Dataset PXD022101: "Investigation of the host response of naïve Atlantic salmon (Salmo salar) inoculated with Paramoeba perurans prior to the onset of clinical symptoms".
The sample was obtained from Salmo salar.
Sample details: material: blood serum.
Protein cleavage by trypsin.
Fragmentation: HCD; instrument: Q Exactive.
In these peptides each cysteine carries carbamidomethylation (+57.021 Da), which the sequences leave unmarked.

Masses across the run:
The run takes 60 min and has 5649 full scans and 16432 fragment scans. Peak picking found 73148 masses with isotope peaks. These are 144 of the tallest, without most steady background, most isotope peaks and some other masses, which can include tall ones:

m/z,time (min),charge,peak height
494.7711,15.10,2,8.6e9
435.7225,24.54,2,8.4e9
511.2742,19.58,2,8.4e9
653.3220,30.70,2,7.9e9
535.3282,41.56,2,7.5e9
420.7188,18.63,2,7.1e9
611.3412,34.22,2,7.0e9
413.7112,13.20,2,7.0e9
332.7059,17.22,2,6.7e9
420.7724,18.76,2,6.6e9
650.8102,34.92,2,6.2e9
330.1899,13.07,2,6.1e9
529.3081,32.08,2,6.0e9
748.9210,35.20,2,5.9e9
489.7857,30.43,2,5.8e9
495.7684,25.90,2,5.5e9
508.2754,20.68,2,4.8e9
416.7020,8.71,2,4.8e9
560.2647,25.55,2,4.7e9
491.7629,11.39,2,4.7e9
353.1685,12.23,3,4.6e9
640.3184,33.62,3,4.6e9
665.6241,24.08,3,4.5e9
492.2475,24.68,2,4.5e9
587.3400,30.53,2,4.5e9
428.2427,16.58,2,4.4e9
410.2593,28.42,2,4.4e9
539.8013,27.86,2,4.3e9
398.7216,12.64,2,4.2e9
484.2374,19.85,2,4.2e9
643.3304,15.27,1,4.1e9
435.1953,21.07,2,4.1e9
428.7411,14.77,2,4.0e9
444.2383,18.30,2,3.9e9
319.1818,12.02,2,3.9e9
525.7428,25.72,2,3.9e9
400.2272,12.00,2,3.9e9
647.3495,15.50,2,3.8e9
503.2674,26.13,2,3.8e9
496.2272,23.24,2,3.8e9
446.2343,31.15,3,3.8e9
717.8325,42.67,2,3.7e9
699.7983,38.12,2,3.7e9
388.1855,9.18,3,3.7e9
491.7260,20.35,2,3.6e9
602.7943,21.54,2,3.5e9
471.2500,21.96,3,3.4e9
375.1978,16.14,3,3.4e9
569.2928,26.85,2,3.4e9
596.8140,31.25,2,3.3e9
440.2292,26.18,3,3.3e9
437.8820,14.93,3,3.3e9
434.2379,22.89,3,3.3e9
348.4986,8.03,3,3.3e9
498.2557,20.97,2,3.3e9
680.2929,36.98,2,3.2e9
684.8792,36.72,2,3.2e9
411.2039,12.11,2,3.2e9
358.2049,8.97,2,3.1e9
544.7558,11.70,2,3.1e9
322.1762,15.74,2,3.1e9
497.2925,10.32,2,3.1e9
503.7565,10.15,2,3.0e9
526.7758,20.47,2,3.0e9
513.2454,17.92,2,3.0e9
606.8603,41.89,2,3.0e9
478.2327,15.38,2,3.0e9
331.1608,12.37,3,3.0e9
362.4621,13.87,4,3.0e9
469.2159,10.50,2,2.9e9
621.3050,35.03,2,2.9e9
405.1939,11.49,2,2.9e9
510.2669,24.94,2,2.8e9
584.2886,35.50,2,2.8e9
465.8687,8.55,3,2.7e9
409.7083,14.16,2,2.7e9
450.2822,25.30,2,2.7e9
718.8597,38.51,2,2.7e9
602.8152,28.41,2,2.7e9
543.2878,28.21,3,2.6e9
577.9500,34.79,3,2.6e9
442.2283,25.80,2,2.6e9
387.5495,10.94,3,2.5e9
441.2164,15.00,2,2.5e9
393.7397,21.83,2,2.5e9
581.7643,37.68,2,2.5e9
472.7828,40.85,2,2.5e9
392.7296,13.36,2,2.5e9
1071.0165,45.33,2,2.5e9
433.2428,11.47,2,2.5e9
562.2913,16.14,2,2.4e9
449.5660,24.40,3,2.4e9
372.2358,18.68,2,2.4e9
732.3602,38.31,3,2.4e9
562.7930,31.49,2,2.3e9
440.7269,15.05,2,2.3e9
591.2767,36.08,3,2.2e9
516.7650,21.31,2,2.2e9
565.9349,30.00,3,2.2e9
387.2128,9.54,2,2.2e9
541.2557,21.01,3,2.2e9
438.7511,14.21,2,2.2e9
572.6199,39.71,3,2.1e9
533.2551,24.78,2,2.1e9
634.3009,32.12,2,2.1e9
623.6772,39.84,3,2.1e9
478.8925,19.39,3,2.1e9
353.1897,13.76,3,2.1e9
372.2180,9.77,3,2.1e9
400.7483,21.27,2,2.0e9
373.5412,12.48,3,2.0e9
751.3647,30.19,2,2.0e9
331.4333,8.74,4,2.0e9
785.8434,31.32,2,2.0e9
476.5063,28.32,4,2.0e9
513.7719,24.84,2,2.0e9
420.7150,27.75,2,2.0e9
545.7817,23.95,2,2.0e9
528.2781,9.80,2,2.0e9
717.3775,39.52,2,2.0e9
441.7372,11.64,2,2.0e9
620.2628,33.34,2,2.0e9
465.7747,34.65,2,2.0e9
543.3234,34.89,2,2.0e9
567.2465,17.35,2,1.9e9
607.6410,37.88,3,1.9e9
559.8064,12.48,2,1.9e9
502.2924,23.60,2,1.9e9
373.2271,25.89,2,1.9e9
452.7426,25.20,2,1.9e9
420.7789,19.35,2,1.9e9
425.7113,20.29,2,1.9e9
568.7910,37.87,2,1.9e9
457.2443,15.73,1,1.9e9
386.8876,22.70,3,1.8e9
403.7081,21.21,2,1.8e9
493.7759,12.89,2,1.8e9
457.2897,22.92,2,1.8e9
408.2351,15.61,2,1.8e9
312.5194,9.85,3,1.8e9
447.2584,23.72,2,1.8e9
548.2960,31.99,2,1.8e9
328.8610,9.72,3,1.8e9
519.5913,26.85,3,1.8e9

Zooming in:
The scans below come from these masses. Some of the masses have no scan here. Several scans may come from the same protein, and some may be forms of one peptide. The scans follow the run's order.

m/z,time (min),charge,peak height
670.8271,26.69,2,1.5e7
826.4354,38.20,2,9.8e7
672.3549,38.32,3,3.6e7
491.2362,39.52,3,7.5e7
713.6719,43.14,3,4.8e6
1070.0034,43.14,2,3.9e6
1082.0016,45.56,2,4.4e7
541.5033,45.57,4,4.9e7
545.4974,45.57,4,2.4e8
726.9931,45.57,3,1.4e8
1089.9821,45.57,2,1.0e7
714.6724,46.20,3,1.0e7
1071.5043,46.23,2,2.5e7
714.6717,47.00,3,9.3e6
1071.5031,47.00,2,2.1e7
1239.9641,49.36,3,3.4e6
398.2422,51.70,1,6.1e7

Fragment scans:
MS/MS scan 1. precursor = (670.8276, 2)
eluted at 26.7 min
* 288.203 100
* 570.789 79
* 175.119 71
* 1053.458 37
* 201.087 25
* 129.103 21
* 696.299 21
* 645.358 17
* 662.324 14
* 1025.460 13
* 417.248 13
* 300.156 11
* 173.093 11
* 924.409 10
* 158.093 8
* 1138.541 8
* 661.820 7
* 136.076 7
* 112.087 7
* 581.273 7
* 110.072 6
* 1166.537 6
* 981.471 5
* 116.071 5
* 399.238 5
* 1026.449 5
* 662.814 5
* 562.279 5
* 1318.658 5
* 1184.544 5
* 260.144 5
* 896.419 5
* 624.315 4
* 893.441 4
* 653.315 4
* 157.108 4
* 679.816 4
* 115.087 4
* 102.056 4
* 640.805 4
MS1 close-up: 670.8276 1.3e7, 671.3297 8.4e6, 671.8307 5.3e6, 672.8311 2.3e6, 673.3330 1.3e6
Matches:
1) AEVMKDVEELR with a sodium ion in place of a proton (+21.982 Da) (unlocalised) (prob. 90%)
From: Apolipoprotein A-I isoform X1 (LOC100136573, A0A1S3NQ06)
What each peak is: [(175.119, "y1"), (288.203, "y2"), (417.248, "y3"), (645.358, "y5"), (570.789, "y9^2"), (201.087, "b2"), (300.156, "b3"), (696.299, "b6"), (924.409, "b8"), (1053.458, "b9"), (1166.537, "b10"), (157.108, "y1-H2O"), (158.093, "y1-NH3"), (399.238, "y3-H2O"), (893.441, "y7-NH3"), (562.279, "y9-NH3^2"), (173.093, "a2"), (896.419, "a8"), (1025.460, "a9"), (1138.541, "a10"), (661.820, "prec-H2O^2"), (260.144, "internal-MK"), (102.056, "Imm-E"), (112.087, "Imm-R-NH3")]

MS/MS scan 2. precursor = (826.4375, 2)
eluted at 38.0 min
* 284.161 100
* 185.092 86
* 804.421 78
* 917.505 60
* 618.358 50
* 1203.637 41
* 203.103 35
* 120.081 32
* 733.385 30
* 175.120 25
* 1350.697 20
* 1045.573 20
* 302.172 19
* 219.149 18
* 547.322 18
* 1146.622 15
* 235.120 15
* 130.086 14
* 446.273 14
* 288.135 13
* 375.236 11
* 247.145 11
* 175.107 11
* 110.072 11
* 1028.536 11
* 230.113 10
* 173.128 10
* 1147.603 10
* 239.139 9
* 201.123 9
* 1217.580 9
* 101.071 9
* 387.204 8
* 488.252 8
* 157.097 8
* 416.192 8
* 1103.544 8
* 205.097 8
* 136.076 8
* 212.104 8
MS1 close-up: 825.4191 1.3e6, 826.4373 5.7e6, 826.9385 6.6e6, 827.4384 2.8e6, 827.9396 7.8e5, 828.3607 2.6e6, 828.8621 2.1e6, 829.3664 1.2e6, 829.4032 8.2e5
Matches:
1) TTVFGTQLADATATVR (prob. 99%)
From: Apolipoprotein A-I isoform X1 (LOC100136573, A0A1S3NQ06)
What each peak is: [(175.120, "y1"), (375.236, "y3"), (446.273, "y4"), (547.322, "y5"), (618.358, "y6"), (733.385, "y7"), (804.421, "y8"), (917.505, "y9"), (1045.573, "y10"), (1146.622, "y11"), (1203.637, "y12"), (1350.697, "y13"), (203.103, "b2"), (302.172, "b3"), (1028.536, "y10-NH3"), (185.092, "b2-H2O"), (284.161, "b3-H2O"), (488.252, "b5-H2O"), (175.107, "a2"), (173.128, "internal-TV-CO"), (201.123, "internal-TV"), (205.097, "internal-FG"), (212.104, "internal-TQ-H2O"), (219.149, "internal-VF-CO"), (230.113, "internal-TQ"), (247.145, "internal-VF"), (101.071, "Imm-Q"), (120.081, "Imm-F")]

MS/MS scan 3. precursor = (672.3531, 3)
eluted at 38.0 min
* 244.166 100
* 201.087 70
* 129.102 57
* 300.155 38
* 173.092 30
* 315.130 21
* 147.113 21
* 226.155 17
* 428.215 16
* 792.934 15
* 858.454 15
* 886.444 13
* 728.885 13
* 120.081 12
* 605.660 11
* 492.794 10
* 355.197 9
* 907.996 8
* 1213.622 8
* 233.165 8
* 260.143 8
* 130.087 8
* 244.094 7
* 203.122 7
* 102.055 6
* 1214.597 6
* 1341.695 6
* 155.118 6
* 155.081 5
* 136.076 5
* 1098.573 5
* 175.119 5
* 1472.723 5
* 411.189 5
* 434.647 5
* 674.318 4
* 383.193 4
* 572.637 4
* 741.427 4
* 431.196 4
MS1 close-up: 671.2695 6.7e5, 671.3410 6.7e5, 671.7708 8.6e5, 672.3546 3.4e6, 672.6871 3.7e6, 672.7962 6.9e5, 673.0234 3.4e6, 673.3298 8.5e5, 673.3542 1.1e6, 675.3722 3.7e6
Against scan 1, this peptide measures about 674.40 Da heavier. Shared peaks include that scan's b2 and b3. Moved by the same mass, divided by the ion's charge: that scan's y9^2 to 907.996 (y15^2 here).
Matches:
1) AEVMKDVEELRTQLEPK (prob. 99%)
From: Apolipoprotein A-I isoform X1 (LOC100136573, A0A1S3NQ06)
What each peak is: [(147.113, "y1"), (244.166, "y2"), (492.794, "y8^2"), (728.885, "y12^2"), (792.934, "y13^2"), (858.454, "y14^2"), (572.637, "y14^3"), (907.996, "y15^2"), (605.660, "y15^3"), (201.087, "b2"), (300.155, "b3"), (431.196, "b4"), (674.318, "b6"), (886.444, "b15^2"), (129.102, "y1-H2O"), (130.087, "y1-NH3"), (226.155, "y2-H2O"), (355.197, "y3-H2O"), (173.092, "a2"), (260.143, "internal-MK"), (102.055, "Imm-E")]

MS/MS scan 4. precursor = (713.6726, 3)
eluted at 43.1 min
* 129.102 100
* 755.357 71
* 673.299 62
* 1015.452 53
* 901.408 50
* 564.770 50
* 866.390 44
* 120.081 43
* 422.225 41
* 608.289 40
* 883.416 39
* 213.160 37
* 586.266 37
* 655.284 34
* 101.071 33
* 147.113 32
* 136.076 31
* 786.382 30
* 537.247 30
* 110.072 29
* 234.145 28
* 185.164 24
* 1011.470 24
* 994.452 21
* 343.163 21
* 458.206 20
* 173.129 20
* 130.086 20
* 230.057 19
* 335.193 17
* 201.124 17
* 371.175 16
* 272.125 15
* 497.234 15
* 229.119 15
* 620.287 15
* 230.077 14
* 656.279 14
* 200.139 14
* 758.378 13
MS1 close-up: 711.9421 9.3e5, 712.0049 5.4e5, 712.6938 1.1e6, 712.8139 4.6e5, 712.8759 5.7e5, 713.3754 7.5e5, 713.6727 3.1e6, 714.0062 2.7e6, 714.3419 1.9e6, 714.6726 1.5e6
Matches:
1) M[+15.9949]QLS[-18.0106]QSLDNLQQFADSTSK (prob. 45%)
2) M[+15.9949]QLSQS[-18.0106]LDNLQQFADSTSK (prob. 30%)
3) other (prob. 25%)
The peaks do not settle the modification site.
From: Apolipoprotein A-I isoform X1 (LOC100136573, A0A1S3NQ06), if the peptide is right
What each peak is under the best match: [(147.113, "y1"), (234.145, "y2"), (335.193, "y3"), (422.225, "y4"), (537.247, "y5"), (608.289, "y6"), (755.357, "y7"), (883.416, "y8"), (1011.470, "y9"), (458.206, "b4"), (586.266, "b5"), (673.299, "b6"), (786.382, "b7"), (901.408, "b8"), (1015.452, "b9"), (129.102, "y1-H2O"), (130.086, "y1-NH3"), (866.390, "y8-NH3"), (994.452, "y9-NH3"), (497.234, "y9-H2O^2"), (371.175, "b3-H2O"), (655.284, "b6-H2O"), (173.129, "internal-SL-CO"), (201.124, "internal-SL"), (229.119, "internal-LD"), (230.077, "internal-DN"), (343.163, "internal-LDN"), (101.071, "Imm-Q"), (120.081, "Imm-F")]

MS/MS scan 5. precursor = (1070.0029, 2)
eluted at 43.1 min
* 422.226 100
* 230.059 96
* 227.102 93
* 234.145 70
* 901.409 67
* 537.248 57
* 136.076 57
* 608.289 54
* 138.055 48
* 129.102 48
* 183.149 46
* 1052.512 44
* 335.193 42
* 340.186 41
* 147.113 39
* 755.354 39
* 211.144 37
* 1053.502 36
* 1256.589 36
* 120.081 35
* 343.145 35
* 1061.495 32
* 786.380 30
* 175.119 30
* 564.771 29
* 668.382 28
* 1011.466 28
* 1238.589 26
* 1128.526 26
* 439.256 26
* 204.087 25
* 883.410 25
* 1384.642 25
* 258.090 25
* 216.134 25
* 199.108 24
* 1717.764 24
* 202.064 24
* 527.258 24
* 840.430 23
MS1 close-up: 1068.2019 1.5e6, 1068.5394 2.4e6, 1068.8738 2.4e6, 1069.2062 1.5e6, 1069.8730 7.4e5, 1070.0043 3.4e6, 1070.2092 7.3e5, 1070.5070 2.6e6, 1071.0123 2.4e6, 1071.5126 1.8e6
Matches:
1) M[+15.9949]QLSQSLD[-18.0106]NLQQFADSTSK (prob. 45%)
2) M[+15.9949]QLSQS[-18.0106]LDNLQQFADSTSK (prob. 20%)
3) M[+15.9949]QLS[-18.0106]QSLDNLQQFADSTSK (prob. 20%)
4) other (prob. 15%)
The peaks do not settle the modification site.
From: Apolipoprotein A-I isoform X1 (LOC100136573, A0A1S3NQ06)
What each peak is under the best match: [(147.113, "y1"), (234.145, "y2"), (335.193, "y3"), (422.226, "y4"), (537.248, "y5"), (608.289, "y6"), (755.354, "y7"), (883.410, "y8"), (1011.466, "y9"), (1238.589, "y11"), (901.409, "b8"), (1128.526, "b10"), (1256.589, "b11"), (1384.642, "b12"), (1717.764, "b15"), (129.102, "y1-H2O"), (216.134, "y2-H2O"), (258.090, "b2-H2O"), (786.380, "b7-H2O"), (1061.495, "prec-NH3^2"), (120.081, "Imm-F")]

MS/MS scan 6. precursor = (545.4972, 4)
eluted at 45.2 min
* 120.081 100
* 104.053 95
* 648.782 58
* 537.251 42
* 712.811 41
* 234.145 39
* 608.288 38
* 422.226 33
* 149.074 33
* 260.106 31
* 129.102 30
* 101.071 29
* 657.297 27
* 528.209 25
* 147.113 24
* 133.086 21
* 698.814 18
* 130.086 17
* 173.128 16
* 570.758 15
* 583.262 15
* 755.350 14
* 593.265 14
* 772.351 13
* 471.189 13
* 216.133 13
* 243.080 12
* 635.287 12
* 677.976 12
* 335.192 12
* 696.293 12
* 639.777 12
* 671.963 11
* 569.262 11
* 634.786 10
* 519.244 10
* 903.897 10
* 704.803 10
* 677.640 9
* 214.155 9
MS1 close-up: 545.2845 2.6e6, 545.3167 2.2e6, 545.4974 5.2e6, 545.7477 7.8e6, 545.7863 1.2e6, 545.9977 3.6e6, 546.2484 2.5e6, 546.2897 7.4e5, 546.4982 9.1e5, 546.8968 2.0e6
Matches:
1) MQLSQSLDNLQQFADSTSK + a calcium ion in place of two protons (+37.947 Da) (site open) (prob. 90%)
From: Apolipoprotein A-I isoform X1 (LOC100136573, A0A1S3NQ06)
What each peak is: [(147.113, "y1"), (234.145, "y2"), (335.192, "y3"), (422.226, "y4"), (537.251, "y5"), (608.288, "y6"), (755.350, "y7"), (696.293, "y12^2"), (903.897, "y16^2"), (260.106, "b2"), (129.102, "y1-H2O"), (130.086, "y1-NH3"), (216.133, "y2-H2O"), (519.244, "y5-H2O"), (243.080, "b2-NH3"), (657.297, "b6-H2O"), (101.071, "Imm-Q"), (104.053, "Imm-M"), (120.081, "Imm-F")]

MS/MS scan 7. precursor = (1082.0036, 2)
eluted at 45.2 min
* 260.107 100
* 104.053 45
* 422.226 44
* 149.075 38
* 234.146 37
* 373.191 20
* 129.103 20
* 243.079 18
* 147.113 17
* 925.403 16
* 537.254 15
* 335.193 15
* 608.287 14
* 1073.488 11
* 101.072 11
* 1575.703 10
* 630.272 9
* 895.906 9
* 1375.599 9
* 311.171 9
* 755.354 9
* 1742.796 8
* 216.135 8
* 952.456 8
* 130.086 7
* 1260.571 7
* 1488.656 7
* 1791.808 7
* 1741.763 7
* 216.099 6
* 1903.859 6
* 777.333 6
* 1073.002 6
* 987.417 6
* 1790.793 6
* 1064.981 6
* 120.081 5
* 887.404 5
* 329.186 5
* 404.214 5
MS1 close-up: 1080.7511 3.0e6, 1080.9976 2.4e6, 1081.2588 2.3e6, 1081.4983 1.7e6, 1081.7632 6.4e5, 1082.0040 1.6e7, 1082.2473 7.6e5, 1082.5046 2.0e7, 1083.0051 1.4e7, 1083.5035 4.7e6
Against scan 6, the neutral mass is about 15.97 Da lighter. Recurring here: scan 6's b2, y1, y2, y3 and y4. Moved by the same mass, divided by the ion's charge: scan 6's y16^2 to 895.906.
Matches:
1) MQLSQSLDNLQQFADSTSK, carrying a sodium ion in place of a proton (+21.982 Da) at an undetermined site (prob. 90%)
From: Apolipoprotein A-I isoform X1 (LOC100136573, A0A1S3NQ06)
What each peak is: [(147.113, "y1"), (234.146, "y2"), (335.193, "y3"), (422.226, "y4"), (630.272, "y6"), (777.333, "y7"), (1260.571, "y11"), (1375.599, "y12"), (1575.703, "y14"), (1790.793, "y16"), (895.906, "y16^2"), (952.456, "y17^2"), (260.107, "b2"), (373.191, "b3"), (1741.763, "b15"), (129.103, "y1-H2O"), (130.086, "y1-NH3"), (216.135, "y2-H2O"), (404.214, "y4-H2O"), (887.404, "y8-H2O"), (243.079, "b2-NH3"), (1073.002, "prec-H2O^2"), (1073.488, "prec-NH3^2"), (216.099, "internal-SQ"), (101.072, "Imm-Q"), (104.053, "Imm-M"), (120.081, "Imm-F"), (1791.808, "y16 isotope")]

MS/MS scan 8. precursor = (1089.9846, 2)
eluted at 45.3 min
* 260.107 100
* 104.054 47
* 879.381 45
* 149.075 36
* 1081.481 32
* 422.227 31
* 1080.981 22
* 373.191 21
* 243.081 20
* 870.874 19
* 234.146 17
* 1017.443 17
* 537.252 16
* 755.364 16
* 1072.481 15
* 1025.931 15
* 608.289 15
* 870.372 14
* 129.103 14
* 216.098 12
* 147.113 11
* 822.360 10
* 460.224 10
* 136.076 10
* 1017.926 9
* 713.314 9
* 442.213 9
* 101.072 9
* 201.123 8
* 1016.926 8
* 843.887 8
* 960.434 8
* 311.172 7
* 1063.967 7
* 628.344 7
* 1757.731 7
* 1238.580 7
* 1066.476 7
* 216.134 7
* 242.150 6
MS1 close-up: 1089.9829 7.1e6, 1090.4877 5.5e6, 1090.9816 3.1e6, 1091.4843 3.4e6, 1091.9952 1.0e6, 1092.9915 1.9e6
The same neutral mass as scan 6, at another charge and at about the same time. The peaks in common include that scan's b2, y1, y2, y4, y5, y6 and y7.
Matches:
1) MQLSQSLDNLQQFADSTSK with a calcium ion in place of two protons (+37.947 Da); the site is not settled (prob. 90%)
From: Apolipoprotein A-I isoform X1 (LOC100136573, A0A1S3NQ06)
What each peak is: [(147.113, "y1"), (234.146, "y2"), (422.227, "y4"), (537.252, "y5"), (608.289, "y6"), (755.364, "y7"), (960.434, "y17^2"), (260.107, "b2"), (373.191, "b3"), (460.224, "b4"), (1757.731, "b15"), (129.103, "y1-H2O"), (216.134, "y2-H2O"), (243.081, "b2-NH3"), (442.213, "b4-H2O"), (1080.981, "prec-H2O^2"), (1081.481, "prec-NH3^2"), (201.123, "internal-LS"), (216.098, "internal-SQ"), (242.150, "internal-QL"), (101.072, "Imm-Q"), (104.054, "Imm-M")]

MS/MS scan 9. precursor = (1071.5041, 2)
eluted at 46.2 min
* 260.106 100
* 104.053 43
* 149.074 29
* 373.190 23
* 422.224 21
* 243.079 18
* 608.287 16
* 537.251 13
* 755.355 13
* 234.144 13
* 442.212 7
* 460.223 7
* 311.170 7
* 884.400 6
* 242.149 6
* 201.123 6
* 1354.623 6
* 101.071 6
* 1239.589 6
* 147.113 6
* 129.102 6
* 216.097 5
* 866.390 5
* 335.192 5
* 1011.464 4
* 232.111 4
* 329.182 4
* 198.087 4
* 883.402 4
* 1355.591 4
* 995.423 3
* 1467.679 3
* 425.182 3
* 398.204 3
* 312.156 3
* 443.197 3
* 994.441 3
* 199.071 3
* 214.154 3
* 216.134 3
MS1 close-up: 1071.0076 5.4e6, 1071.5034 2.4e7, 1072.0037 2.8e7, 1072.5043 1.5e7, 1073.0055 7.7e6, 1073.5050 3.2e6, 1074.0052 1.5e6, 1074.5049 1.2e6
Relative to scan 7, this peptide measures about 21.00 Da lighter. Shared peaks include scan 7's b2, b3, y1, y2, y3 and y4. Shifted by that mass: scan 7's y11 to 1239.589.
Matches:
1) MQLSQSLDNLQQ[+0.9840]FADSTSK (prob. 90%)
2) MQLSQSLDN[+0.9840]LQQFADSTSK (prob. 5%)
The peaks do not settle the modification site.
From: Apolipoprotein A-I isoform X1 (LOC100136573, A0A1S3NQ06)
What each peak is under the best match: [(147.113, "y1"), (234.144, "y2"), (335.192, "y3"), (422.224, "y4"), (537.251, "y5"), (608.287, "y6"), (755.355, "y7"), (884.400, "y8"), (1239.589, "y11"), (260.106, "b2"), (373.190, "b3"), (460.223, "b4"), (129.102, "y1-H2O"), (216.134, "y2-H2O"), (866.390, "y8-H2O"), (994.441, "y9-H2O"), (995.423, "y9-NH3"), (243.079, "b2-NH3"), (442.212, "b4-H2O"), (443.197, "b4-NH3"), (232.111, "a2"), (198.087, "internal-SQ-H2O"), (201.123, "internal-LS"), (214.154, "internal-QL-CO"), (216.097, "internal-SQ"), (242.149, "internal-QL"), (311.170, "internal-QLS-H2O"), (329.182, "internal-QLS"), (101.071, "Imm-Q"), (104.053, "Imm-M")]

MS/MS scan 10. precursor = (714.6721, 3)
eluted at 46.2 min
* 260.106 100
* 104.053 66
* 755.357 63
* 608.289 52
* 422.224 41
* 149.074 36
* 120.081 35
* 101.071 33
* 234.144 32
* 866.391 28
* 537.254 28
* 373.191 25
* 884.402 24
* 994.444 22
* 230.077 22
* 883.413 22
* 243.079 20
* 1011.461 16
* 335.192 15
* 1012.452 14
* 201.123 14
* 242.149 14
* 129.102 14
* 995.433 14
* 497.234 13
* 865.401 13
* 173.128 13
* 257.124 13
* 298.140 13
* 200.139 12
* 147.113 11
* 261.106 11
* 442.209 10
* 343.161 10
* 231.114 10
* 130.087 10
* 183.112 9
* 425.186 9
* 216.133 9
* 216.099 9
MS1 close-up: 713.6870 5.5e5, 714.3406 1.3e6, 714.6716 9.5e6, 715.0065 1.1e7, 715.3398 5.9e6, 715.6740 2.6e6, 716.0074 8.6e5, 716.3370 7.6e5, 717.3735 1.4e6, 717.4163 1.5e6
Matches:
1) MQLSQSLDNLQ[+0.9840]QFADSTSK (prob. 35%)
2) MQLSQSLDNLQQ[+0.9840]FADSTSK (prob. 30%)
3) MQLSQSLDN[+0.9840]LQQFADSTSK (prob. 20%)
4) MQLSQ[+0.9840]SLDNLQQFADSTSK (prob. 10%)
The peaks do not settle the modification site.
From: Apolipoprotein A-I isoform X1 (LOC100136573, A0A1S3NQ06)
What each peak is under the best match: [(147.113, "y1"), (234.144, "y2"), (335.192, "y3"), (422.224, "y4"), (537.254, "y5"), (608.289, "y6"), (755.357, "y7"), (883.413, "y8"), (442.209, "y8^2"), (1012.452, "y9"), (260.106, "b2"), (373.191, "b3"), (129.102, "y1-H2O"), (130.087, "y1-NH3"), (216.133, "y2-H2O"), (865.401, "y8-H2O"), (866.391, "y8-NH3"), (994.444, "y9-H2O"), (995.433, "y9-NH3"), (243.079, "b2-NH3"), (173.128, "internal-LS-CO"), (183.112, "internal-LS-H2O"), (201.123, "internal-LS"), (216.099, "internal-SQ"), (230.077, "internal-DN"), (242.149, "internal-QL"), (343.161, "internal-LDN"), (101.071, "Imm-Q"), (104.053, "Imm-M"), (120.081, "Imm-F")]

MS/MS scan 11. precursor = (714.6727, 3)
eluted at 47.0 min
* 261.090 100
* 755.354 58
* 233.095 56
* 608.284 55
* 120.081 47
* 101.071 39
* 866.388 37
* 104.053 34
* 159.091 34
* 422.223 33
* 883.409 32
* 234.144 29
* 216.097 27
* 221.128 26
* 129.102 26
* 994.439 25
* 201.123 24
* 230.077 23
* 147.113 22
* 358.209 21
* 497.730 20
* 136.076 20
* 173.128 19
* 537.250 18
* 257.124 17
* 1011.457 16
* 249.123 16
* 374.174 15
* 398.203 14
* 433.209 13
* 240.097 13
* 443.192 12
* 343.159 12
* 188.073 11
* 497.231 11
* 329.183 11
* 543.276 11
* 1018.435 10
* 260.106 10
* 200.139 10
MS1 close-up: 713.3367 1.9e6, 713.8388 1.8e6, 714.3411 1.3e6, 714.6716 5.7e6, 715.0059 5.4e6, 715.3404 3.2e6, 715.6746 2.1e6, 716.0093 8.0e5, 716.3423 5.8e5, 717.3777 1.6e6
Same neutral mass as scan 9, in a different charge state. A modification may sit on another residue here, which would move the fragments between the two sites. Shared peaks include that scan's y1, y2, y4, y5, y6 and y7.
Matches:
1) MQ[+0.9840]LSQSLDNLQQFADSTSK (prob. 98%)
From: Apolipoprotein A-I isoform X1 (LOC100136573, A0A1S3NQ06)
What each peak is: [(147.113, "y1"), (234.144, "y2"), (422.223, "y4"), (537.250, "y5"), (608.284, "y6"), (755.354, "y7"), (883.409, "y8"), (1011.457, "y9"), (261.090, "b2"), (374.174, "b3"), (1018.435, "b9"), (129.102, "y1-H2O"), (866.388, "y8-NH3"), (433.209, "y8-H2O^2"), (994.439, "y9-NH3"), (497.231, "y9-H2O^2"), (497.730, "y9-NH3^2"), (443.192, "b4-H2O"), (233.095, "a2"), (173.128, "internal-LS-CO"), (201.123, "internal-LS"), (216.097, "internal-SQ"), (230.077, "internal-DN"), (257.124, "internal-QQ"), (329.183, "internal-LSQ"), (343.159, "internal-LDN"), (101.071, "Imm-Q"), (104.053, "Imm-M"), (120.081, "Imm-F")]

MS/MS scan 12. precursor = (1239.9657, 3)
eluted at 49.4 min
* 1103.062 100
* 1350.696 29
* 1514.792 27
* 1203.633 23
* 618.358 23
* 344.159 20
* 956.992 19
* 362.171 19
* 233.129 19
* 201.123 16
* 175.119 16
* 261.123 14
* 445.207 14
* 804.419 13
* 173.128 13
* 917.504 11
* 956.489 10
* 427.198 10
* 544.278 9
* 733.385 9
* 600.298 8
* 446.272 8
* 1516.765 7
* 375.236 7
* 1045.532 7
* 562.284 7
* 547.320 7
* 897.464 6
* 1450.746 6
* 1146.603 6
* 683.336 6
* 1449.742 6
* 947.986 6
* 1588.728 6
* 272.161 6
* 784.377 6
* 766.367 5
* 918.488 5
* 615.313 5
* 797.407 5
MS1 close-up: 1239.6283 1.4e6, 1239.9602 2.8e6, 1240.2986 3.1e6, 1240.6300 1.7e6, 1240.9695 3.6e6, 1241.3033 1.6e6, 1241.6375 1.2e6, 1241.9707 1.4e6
Compared with scan 2, the neutral mass is about 2066.01 Da heavier. Shared peaks include that scan's y5, y6, y7, y8, y9, y11, y12 and y13.
Matches:
1) SLDNLQQFADSTSKSLAPYTTVFGTQLADATATVR (prob. 90%)
From: Apolipoprotein A-I isoform X1 (LOC100136573, A0A1S3NQ06)
What each peak is: [(175.119, "y1"), (375.236, "y3"), (446.272, "y4"), (547.320, "y5"), (618.358, "y6"), (733.385, "y7"), (804.419, "y8"), (917.504, "y9"), (1146.603, "y11"), (1203.633, "y12"), (1350.696, "y13"), (956.489, "y18^2"), (201.123, "b2"), (947.986, "y18-NH3^2"), (173.128, "a2"), (272.161, "internal-SLA"), (344.159, "internal-PYT-H2O"), (362.171, "internal-PYT"), (562.284, "internal-PYTTV"), (956.992, "y18^2 isotope")]

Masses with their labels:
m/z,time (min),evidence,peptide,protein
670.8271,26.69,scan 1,"AEVMKDVEELR, carrying a sodium ion in place of a proton (+21.982 Da) at an undetermined site",Apolipoprotein A-I isoform X1 (A0A1S3NQ06)
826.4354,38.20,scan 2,TTVFGTQLADATATVR,Apolipoprotein A-I isoform X1 (A0A1S3NQ06)
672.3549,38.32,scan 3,AEVMKDVEELRTQLEPK,Apolipoprotein A-I isoform X1 (A0A1S3NQ06)
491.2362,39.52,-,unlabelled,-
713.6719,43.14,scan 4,M[+15.9949]QLS[-18.0106]QSLDNLQQFADSTSK (only a guess),"Apolipoprotein A-I isoform X1 (A0A1S3NQ06), if the peptide is right"
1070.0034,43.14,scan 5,M[+15.9949]QLSQSLD[-18.0106]NLQQFADSTSK (site uncertain),Apolipoprotein A-I isoform X1 (A0A1S3NQ06)
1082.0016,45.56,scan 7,"MQLSQSLDNLQQFADSTSK and a sodium ion in place of a proton (+21.982 Da), position not fixed by the fragments",Apolipoprotein A-I isoform X1 (A0A1S3NQ06)
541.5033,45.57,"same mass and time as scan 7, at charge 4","MQLSQSLDNLQQFADSTSK, carrying a sodium ion in place of a proton (+21.982 Da) at an undetermined site",Apolipoprotein A-I isoform X1 (A0A1S3NQ06)
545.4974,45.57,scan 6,"MQLSQSLDNLQQFADSTSK plus a calcium ion in place of two protons (+37.947 Da), site not determined",Apolipoprotein A-I isoform X1 (A0A1S3NQ06)
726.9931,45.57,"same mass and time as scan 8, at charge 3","MQLSQSLDNLQQFADSTSK and a calcium ion in place of two protons (+37.947 Da), position not fixed by the fragments",Apolipoprotein A-I isoform X1 (A0A1S3NQ06)
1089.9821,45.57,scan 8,"MQLSQSLDNLQQFADSTSK plus a calcium ion in place of two protons (+37.947 Da), site not determined",Apolipoprotein A-I isoform X1 (A0A1S3NQ06)
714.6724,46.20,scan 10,MQLSQSLDNLQ[+0.9840]QFADSTSK (site uncertain),Apolipoprotein A-I isoform X1 (A0A1S3NQ06)
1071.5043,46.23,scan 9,MQLSQSLDNLQQ[+0.9840]FADSTSK (site uncertain),Apolipoprotein A-I isoform X1 (A0A1S3NQ06)
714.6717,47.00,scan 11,MQ[+0.9840]LSQSLDNLQQFADSTSK,Apolipoprotein A-I isoform X1 (A0A1S3NQ06)
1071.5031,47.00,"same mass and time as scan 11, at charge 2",MQ[+0.9840]LSQSLDNLQQFADSTSK,Apolipoprotein A-I isoform X1 (A0A1S3NQ06)
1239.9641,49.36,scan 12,SLDNLQQFADSTSKSLAPYTTVFGTQLADATATVR,Apolipoprotein A-I isoform X1 (A0A1S3NQ06)
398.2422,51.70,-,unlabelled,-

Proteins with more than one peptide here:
- Scans 1, 2, 3, 5, 6, 7, 8, 9, 10, 11 and 12: 5 peptides of Apolipoprotein A-I isoform X1 (LOC100136573, A0A1S3NQ06). These scans cover residues 64-120 of its 262 residues. Scan 4 may belong here too.